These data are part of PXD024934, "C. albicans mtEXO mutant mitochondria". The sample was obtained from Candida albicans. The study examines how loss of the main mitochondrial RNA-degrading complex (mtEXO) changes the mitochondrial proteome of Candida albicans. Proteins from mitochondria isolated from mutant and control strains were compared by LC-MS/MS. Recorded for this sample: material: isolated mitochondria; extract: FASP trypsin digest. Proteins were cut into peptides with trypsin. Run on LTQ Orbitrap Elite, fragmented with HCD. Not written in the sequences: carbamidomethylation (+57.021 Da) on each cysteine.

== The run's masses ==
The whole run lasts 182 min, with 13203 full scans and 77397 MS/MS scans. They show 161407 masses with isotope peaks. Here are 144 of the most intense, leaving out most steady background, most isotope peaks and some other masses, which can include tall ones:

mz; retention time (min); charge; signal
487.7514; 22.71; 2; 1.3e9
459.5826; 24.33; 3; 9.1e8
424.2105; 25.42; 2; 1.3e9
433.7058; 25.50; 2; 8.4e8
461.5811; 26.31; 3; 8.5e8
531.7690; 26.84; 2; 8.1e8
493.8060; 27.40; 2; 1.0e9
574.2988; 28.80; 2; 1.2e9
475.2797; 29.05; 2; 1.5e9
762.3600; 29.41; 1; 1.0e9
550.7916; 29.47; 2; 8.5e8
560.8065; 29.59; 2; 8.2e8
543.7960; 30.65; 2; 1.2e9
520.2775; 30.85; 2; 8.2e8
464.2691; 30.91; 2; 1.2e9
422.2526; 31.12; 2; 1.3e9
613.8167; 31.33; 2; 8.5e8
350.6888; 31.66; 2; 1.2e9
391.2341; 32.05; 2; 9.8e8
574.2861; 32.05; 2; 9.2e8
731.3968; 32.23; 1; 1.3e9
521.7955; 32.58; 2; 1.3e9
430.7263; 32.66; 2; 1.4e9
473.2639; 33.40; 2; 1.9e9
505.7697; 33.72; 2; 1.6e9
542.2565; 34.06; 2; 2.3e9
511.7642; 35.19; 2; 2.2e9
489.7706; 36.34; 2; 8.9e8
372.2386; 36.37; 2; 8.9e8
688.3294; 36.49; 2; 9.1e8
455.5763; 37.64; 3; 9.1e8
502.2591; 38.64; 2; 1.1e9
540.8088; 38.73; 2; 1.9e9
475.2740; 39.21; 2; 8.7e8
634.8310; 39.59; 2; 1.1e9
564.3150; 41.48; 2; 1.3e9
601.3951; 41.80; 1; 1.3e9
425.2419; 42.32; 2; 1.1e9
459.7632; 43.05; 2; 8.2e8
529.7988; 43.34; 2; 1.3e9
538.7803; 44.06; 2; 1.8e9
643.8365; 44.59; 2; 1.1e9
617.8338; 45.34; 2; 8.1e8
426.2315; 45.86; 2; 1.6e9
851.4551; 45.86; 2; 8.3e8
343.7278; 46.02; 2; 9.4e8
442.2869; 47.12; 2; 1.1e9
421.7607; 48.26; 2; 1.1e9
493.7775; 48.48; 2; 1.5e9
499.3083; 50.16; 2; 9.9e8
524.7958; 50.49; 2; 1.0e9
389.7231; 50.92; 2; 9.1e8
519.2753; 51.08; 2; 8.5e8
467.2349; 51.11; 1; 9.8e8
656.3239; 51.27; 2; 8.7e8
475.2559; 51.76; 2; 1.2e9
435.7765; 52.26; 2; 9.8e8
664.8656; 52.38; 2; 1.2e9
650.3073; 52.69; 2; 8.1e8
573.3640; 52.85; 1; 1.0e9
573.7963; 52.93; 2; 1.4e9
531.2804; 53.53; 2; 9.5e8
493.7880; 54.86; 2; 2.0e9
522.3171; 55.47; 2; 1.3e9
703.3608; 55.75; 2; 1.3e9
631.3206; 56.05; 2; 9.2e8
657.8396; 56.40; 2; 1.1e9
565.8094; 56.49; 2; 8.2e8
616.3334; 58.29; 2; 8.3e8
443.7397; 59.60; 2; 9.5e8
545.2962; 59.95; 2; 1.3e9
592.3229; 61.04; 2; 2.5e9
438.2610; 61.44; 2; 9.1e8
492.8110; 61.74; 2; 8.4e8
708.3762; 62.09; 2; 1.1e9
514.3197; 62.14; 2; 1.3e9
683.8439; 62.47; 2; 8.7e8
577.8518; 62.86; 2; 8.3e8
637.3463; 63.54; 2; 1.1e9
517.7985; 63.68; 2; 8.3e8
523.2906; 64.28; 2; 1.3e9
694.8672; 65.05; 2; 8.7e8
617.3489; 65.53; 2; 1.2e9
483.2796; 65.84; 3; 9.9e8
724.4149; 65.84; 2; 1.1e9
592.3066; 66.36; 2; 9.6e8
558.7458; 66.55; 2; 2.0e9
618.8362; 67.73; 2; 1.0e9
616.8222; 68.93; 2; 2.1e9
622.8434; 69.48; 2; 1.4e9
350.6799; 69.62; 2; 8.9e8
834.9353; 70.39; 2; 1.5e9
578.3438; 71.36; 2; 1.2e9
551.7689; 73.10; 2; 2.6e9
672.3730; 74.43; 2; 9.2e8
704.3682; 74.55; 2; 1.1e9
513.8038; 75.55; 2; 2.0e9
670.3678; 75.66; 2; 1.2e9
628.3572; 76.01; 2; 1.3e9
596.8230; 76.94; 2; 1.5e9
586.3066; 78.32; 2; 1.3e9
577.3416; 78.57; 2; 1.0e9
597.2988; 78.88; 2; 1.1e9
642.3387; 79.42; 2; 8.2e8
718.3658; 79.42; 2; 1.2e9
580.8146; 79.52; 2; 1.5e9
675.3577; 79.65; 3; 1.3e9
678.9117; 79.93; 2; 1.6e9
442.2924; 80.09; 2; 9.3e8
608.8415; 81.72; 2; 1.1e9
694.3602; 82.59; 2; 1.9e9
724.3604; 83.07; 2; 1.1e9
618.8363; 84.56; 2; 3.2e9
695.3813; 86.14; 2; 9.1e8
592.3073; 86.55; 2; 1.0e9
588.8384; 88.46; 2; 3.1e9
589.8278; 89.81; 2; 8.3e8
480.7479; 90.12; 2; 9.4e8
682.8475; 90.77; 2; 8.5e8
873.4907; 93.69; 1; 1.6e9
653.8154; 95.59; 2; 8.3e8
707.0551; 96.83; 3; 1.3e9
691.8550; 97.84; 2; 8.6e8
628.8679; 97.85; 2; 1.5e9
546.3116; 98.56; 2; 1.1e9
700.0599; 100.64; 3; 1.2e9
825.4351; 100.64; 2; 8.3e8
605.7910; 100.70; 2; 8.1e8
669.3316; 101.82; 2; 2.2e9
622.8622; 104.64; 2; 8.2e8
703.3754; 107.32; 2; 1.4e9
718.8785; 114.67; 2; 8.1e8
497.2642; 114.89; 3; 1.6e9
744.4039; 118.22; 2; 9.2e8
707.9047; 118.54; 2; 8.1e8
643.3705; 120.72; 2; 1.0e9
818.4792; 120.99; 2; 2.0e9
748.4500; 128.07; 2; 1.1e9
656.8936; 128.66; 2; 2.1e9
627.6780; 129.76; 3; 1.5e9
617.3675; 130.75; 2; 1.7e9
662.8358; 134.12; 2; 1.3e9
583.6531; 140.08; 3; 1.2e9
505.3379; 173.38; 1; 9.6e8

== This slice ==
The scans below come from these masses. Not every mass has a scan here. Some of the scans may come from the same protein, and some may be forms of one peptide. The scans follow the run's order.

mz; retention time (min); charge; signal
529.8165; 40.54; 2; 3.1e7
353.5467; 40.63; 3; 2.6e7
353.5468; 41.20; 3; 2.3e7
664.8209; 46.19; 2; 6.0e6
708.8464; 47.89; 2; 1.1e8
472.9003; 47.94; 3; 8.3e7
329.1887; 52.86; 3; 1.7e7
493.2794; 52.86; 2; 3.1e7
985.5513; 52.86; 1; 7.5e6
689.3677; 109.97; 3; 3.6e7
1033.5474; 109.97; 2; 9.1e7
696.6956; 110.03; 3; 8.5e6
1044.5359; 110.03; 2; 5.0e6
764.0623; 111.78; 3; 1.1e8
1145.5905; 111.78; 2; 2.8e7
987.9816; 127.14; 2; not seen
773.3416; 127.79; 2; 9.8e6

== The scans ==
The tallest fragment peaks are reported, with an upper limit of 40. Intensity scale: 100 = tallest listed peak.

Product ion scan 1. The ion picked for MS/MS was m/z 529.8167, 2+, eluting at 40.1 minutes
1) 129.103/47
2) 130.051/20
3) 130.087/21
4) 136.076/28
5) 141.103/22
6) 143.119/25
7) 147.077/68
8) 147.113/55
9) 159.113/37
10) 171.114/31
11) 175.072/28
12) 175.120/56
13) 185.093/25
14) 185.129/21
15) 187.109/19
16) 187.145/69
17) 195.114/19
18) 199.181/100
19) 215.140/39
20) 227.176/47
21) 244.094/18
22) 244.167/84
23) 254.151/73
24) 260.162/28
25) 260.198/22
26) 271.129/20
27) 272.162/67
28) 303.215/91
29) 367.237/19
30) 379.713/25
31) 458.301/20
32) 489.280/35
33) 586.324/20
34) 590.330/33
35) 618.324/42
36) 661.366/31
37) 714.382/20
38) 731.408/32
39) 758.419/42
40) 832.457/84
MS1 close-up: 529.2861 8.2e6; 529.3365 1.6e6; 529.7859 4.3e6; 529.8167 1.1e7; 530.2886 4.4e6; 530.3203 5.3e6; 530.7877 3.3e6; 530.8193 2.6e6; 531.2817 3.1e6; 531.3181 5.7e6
Best match: LLTLEADKR 99%
Explained peaks:
a_2: 199.181
y_2: 303.215
y_7: 832.457
y_1: 175.120
b_2: 227.176
y_5: 618.324
y_4: 489.280
y_6: 731.408
y_6-NH3: 714.382

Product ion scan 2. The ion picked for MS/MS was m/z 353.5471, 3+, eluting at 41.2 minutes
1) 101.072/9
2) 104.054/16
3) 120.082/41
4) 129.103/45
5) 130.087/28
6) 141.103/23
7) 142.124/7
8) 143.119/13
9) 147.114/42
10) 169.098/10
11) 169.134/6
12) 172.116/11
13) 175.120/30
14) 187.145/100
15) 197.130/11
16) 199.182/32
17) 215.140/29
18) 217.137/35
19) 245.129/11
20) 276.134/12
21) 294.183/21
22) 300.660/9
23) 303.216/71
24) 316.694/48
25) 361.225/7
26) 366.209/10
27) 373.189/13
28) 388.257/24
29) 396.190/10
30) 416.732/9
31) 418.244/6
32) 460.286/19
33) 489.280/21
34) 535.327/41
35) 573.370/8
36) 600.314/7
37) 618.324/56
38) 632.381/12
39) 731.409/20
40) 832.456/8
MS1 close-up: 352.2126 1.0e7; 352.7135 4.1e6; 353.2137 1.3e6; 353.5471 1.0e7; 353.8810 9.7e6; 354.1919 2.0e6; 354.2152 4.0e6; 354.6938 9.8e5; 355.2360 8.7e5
Same neutral mass as scan 1, in a different charge state. The peaks in common include that scan's y_1, y_2, y_4, y_5, y_6 and y_7.
Best match: LLTLEADKR 99%
Explained peaks:
y_2: 303.216
y_5: 618.324
a_2: 199.182
y_1: 175.120
y_4: 489.280
y_6: 731.409
y_6^2+: 366.209
y_5-H2O^2+: 300.660
y_7^2+: 416.732
y_7: 832.456
y_5-H2O: 600.314
y_3: 418.244

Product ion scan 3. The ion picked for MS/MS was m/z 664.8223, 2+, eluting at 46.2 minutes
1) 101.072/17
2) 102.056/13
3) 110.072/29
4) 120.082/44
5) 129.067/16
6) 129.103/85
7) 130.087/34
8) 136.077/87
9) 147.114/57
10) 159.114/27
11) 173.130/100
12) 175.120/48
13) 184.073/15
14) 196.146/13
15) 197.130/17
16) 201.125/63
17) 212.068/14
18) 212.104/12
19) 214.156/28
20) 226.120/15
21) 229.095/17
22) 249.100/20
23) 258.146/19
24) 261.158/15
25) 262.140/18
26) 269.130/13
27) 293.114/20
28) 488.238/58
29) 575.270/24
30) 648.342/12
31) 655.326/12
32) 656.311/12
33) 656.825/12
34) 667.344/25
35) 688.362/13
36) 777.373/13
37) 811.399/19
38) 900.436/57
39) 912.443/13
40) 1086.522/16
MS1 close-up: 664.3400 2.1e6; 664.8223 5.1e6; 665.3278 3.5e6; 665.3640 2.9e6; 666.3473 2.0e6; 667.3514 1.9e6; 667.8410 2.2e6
Best match: SLNNPDLSPEDK 99%
Explained peaks:
a_2: 173.130
y_1-H2O: 129.103
b_2: 201.125
y_4: 488.238
y_1: 147.114
y_8: 900.436
y_1-NH3: 130.087
y_5: 575.270
y_2: 262.140
Imm-E: 102.056
y_6: 688.362
parent-NH3^2+: 656.311

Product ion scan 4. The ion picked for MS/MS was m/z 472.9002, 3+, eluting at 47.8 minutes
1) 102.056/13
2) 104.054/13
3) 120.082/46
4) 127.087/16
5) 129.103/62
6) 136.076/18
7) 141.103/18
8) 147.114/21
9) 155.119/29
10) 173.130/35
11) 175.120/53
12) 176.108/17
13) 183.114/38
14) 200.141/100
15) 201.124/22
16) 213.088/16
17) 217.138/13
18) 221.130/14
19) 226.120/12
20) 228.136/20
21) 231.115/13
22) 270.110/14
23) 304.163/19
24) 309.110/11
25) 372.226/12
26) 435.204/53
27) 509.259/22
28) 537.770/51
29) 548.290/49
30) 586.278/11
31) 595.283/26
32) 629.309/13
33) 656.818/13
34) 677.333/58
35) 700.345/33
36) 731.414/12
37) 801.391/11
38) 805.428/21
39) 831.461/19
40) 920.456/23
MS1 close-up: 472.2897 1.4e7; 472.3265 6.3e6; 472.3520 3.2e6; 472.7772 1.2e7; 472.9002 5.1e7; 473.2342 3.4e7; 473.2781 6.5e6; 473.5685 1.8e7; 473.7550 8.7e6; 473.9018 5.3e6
Best match: NLDGPDKEIMER 99%
Explained peaks:
a_2: 200.141
y_5: 677.333
y_3: 435.204
y_1: 175.120
y_9^2+: 537.770
y_4: 548.290
y_10^2+: 595.283
y_7: 920.456
y_8^2+: 509.259
y_6: 805.428
b_2: 228.136
y_2: 304.163
internal PD: 213.088
internal DGP: 270.110
Imm-M: 104.054
Imm-E: 102.056
y_10-H2O^2+: 586.278

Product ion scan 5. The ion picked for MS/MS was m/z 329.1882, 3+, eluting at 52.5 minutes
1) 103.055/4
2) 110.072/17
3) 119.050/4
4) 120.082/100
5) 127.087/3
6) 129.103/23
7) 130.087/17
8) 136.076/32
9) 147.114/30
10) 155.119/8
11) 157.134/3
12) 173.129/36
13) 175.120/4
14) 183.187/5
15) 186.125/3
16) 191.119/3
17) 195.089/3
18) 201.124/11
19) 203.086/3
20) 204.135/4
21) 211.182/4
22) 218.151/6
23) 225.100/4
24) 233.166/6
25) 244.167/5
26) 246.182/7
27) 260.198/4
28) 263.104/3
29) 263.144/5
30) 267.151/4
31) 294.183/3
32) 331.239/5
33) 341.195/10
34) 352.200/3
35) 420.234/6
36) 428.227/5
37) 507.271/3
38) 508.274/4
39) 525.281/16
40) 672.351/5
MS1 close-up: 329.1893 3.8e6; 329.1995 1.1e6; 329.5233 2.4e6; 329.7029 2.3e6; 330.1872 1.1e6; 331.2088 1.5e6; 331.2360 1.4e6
Best match: LSLFPSHGK 99%
Explained peaks:
Imm-F: 120.082
a_2: 173.129
y_1: 147.114
y_1-H2O: 129.103
Imm-H: 110.072
y_1-NH3: 130.087
y_5: 525.281
b_2: 201.124
y_3: 341.195
y_5^2+: 263.144
y_4: 428.227
y_6: 672.351
y_2: 204.135
internal SH: 225.100
internal HG: 195.089
y_2-H2O: 186.125
y_5-H2O: 507.271

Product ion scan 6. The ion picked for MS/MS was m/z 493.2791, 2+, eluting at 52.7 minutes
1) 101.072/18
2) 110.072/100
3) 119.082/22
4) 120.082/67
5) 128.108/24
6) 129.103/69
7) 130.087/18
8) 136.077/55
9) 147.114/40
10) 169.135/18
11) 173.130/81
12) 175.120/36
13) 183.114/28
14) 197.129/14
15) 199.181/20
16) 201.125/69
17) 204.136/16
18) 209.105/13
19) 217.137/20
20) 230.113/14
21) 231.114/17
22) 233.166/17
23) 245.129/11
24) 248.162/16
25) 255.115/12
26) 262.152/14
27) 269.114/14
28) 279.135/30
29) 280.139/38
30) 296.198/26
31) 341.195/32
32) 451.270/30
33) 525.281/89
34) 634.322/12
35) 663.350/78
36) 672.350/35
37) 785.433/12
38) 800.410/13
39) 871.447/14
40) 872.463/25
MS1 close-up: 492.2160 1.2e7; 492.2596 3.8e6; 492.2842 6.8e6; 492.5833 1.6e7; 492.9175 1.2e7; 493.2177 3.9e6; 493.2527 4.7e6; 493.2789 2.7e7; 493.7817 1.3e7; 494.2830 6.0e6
The same neutral mass as scan 5, in a different charge state and at about the same time. The peaks in common include that scan's b_2, y_1, y_2, y_3, y_5 and y_6.
Best match: LSLFPSHGK 99%
Explained peaks:
Imm-H: 110.072
y_5: 525.281
a_2: 173.130
y_1-H2O: 129.103
b_2: 201.125
Imm-F: 120.082
y_1: 147.114
y_6: 672.350
y_3: 341.195
b_2-H2O: 183.114
b_3-H2O: 296.198
y_8: 872.463
internal FP-CO: 217.137
y_1-NH3: 130.087
y_2: 204.136
y_7: 785.433
internal FP: 245.129

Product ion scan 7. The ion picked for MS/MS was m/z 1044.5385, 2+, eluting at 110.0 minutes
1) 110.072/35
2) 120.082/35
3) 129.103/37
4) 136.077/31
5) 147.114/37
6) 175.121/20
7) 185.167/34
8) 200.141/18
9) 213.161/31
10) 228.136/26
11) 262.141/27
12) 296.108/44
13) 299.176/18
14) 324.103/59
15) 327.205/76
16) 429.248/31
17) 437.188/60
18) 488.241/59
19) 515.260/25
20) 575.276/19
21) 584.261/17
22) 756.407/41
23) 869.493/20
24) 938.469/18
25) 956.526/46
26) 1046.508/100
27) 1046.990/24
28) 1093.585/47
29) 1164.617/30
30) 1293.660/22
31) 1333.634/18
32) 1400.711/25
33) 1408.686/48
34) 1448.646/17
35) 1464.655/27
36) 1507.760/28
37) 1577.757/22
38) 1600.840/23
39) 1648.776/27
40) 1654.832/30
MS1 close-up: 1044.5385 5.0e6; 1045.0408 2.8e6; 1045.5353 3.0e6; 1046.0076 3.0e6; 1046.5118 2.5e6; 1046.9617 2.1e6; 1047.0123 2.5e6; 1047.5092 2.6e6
Relative to scan 3, this peptide measures about 759.43 Da heavier. Shared peaks include that scan's y_1, y_2, y_4 and y_5.
Best match: VINIALNSLNNPDLSPEDK and a sodium ion in place of a proton (+21.982 Da), position not fixed by the fragments 90%
Explained peaks:
b_3: 327.205
y_4: 488.241
y_1-H2O: 129.103
y_1: 147.114
a_2: 185.167
b_2: 213.161
y_15: 1648.776
y_2: 262.141
y_13: 1464.655
b_13: 1400.711
b_15: 1600.840
y_14: 1577.757
y_5: 575.276
internal NIA: 299.176
y_17^2+: 938.469

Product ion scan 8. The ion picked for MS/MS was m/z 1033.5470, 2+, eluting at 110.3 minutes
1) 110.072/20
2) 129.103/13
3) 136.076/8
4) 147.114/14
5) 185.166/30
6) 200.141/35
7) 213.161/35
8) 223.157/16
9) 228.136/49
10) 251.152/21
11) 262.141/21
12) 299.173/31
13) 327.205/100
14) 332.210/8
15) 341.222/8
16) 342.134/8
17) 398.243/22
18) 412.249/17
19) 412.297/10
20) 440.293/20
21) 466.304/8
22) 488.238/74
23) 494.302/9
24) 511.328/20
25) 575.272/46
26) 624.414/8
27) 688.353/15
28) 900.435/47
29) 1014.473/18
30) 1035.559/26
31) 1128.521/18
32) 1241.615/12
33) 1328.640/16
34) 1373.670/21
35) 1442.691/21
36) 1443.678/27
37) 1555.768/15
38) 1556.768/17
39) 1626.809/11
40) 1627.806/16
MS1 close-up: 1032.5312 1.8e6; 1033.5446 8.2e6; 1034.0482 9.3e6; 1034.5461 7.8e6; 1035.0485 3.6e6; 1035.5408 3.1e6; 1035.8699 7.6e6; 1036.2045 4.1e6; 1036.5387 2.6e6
Against scan 7, this peptide measures about 21.98 Da lighter. Recurring here: that scan's b_2, b_3, y_1, y_2, y_4 and y_5. Moved by the same mass: scan 7's y_13 to 1442.691, y_14 to 1555.768, y_15 to 1626.809.
Best match: VINIALNSLNNPDLSPEDK 99%
Explained peaks:
b_3: 327.205
y_4: 488.238
internal IN: 228.136
y_8: 900.435
y_5: 575.272
b_2: 213.161
internal IN-CO: 200.141
internal NIA: 299.173
a_2: 185.166
y_2: 262.141
y_13: 1442.691
b_5: 511.328
b_4: 440.293
y_10: 1128.521
y_9: 1014.473
y_14 13C: 1556.768
y_12: 1328.640
y_15 13C: 1627.806
y_6: 688.353
y_14: 1555.768
y_1: 147.114
y_1-H2O: 129.103
y_11: 1241.615
y_15: 1626.809
a_4: 412.297
b_5-NH3: 494.302
internal PED: 342.134
internal INI: 341.222
b_6: 624.414

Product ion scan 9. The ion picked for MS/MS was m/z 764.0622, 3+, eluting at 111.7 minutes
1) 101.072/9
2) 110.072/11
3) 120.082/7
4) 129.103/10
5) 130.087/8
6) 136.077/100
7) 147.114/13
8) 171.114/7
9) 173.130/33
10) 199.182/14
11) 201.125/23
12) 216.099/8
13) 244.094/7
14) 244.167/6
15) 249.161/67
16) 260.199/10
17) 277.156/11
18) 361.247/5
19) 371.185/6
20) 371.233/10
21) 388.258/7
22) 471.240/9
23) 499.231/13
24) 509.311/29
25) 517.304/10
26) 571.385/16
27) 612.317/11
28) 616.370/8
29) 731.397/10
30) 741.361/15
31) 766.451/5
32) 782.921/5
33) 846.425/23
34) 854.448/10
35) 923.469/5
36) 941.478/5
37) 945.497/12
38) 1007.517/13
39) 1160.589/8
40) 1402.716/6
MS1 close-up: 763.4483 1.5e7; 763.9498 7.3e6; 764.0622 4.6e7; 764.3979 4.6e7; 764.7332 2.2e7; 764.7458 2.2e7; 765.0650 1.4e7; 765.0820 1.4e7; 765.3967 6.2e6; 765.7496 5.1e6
Best match: LYPTYHLELSQVDDVEQLK 99%
Explained peaks:
Imm-Y: 136.077
a_2: 249.161
internal LS-CO: 173.130
y_7: 846.425
internal LS: 201.125
internal PTYHLE: 741.361
internal PTYH: 499.231
y_1: 147.114
y_17^2+: 1007.517
y_8: 945.497
internal PTYHL: 612.317
b_2: 277.156
Imm-H: 110.072
y_2: 260.199
y_6: 731.397
y_1-H2O: 129.103
y_4: 517.304
y_3-NH3: 371.233
Imm-Q: 101.072
y_5: 616.370
y_10: 1160.589
internal SQ: 216.099
y_1-NH3: 130.087
y_3: 388.258
y_12: 1402.716

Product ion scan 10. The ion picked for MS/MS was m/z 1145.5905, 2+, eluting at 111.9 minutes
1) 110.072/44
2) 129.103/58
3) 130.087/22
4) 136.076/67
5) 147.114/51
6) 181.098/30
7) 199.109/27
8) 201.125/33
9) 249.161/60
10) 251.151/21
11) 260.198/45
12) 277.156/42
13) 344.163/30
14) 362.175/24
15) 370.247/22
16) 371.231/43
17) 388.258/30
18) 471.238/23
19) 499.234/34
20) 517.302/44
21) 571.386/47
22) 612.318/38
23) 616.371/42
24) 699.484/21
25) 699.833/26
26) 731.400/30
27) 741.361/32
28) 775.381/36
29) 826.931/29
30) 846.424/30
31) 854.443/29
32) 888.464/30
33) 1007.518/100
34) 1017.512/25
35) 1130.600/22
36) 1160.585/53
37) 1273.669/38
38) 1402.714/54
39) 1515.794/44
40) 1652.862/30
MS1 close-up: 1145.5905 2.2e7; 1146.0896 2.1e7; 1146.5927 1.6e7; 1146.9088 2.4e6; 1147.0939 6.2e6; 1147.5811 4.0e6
Same neutral mass as scan 9, at another charge and at about the same time. The peaks in common include that scan's y_3, y_4, y_5, y_6, y_7, y_10, y_12 and y_17^2+.
Best match: LYPTYHLELSQVDDVEQLK 99%
Explained peaks:
y_17^2+: 1007.518
Imm-Y: 136.076
a_2: 249.161
y_1-H2O: 129.103
y_12: 1402.714
y_10: 1160.585
y_1: 147.114
y_2: 260.198
Imm-H: 110.072
y_4: 517.302
y_13: 1515.794
y_3-NH3: 371.231
y_5: 616.371
b_2: 277.156
y_11: 1273.669
internal PTYHL: 612.318
b_6: 775.381
internal PTYH: 499.234
internal LS: 201.125
internal PTYHLE: 741.361
internal PT-H2O: 181.098
y_6: 731.400
y_14: 1652.862
internal YPT-H2O: 344.163
y_3: 388.258
b_7: 888.464
y_7: 846.424
y_14^2+: 826.931
internal PT: 199.109
b_8: 1017.512
internal YPT: 362.175
y_3-H2O: 370.247
y_1-NH3: 130.087
b_9: 1130.600
internal HL: 251.151

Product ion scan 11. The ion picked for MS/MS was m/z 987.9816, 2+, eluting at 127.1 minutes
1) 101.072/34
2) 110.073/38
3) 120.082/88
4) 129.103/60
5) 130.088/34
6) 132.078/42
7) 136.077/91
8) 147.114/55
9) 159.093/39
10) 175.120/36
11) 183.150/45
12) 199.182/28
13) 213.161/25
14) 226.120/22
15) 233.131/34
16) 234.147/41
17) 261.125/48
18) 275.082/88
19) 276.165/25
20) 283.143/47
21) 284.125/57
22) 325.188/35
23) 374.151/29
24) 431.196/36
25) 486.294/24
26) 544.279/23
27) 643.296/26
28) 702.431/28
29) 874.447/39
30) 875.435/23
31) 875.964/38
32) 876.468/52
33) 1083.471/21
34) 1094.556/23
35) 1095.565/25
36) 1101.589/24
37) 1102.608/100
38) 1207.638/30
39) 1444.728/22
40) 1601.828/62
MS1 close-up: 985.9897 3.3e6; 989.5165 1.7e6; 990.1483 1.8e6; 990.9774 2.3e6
Best match: NCVSADDLDDLNIEIIR 60%
Explained peaks:
b_2: 275.082
y_14: 1601.828
y_1: 175.120
b_3: 374.151

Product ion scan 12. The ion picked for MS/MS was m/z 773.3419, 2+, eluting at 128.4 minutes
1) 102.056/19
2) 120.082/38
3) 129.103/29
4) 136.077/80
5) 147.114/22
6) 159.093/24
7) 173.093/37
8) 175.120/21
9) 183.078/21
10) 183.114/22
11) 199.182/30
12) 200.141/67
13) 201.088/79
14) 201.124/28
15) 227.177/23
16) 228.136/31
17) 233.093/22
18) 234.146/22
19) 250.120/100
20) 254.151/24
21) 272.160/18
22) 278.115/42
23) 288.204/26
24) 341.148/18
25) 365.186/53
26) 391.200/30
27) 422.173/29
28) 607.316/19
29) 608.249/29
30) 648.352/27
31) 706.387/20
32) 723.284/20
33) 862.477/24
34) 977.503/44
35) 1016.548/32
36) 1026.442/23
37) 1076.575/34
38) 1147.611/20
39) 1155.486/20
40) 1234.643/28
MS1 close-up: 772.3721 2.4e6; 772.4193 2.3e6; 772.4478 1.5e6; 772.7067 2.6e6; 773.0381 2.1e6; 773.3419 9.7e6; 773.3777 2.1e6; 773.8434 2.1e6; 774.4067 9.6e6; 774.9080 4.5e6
Best match: NYLEGFVDWCDK 99%
Explained peaks:
a_2: 250.120
Imm-Y: 136.077
b_2: 278.115
Imm-F: 120.082
b_3: 391.200
y_1-H2O: 129.103
y_3: 422.173
y_4: 608.249
Imm-W: 159.093
y_8: 1026.442
y_1: 147.114
y_5: 723.284
y_9: 1155.486
Imm-E: 102.056

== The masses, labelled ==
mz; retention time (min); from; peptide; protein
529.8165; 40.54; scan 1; LLTLEADKR; VMA6
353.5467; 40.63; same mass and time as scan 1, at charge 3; LLTLEADKR; VMA6
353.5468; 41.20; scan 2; LLTLEADKR; VMA6
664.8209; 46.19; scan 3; SLNNPDLSPEDK; VMA6
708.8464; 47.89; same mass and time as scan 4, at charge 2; NLDGPDKEIMER; VMA6
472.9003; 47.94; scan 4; NLDGPDKEIMER; VMA6
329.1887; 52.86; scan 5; LSLFPSHGK; VMA6
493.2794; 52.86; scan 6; LSLFPSHGK; VMA6
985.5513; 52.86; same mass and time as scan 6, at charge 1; LSLFPSHGK; VMA6
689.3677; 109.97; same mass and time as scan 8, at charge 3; VINIALNSLNNPDLSPEDK; VMA6
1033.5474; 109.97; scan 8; VINIALNSLNNPDLSPEDK; VMA6
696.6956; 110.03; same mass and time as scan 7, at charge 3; VINIALNSLNNPDLSPEDK + a sodium ion in place of a proton (+21.982 Da) (site open); VMA6
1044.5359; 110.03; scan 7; VINIALNSLNNPDLSPEDK with a sodium ion in place of a proton (+21.982 Da) (unlocalised); VMA6
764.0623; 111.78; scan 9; LYPTYHLELSQVDDVEQLK; VMA6
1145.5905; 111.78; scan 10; LYPTYHLELSQVDDVEQLK; VMA6
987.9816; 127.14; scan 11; NCVSADDLDDLNIEIIR (uncertain); VMA6, if the peptide is right
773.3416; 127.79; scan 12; NYLEGFVDWCDK; VMA6

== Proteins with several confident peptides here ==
- Scans 1, 2, 3, 4, 5, 6, 7, 8, 9, 10 and 12: 7 peptides of V-type proton ATPase subunit (VMA6, A0A1D8PKX3). These scans cover residues 185-264 of its 348 residues. Scan 11 may belong here too.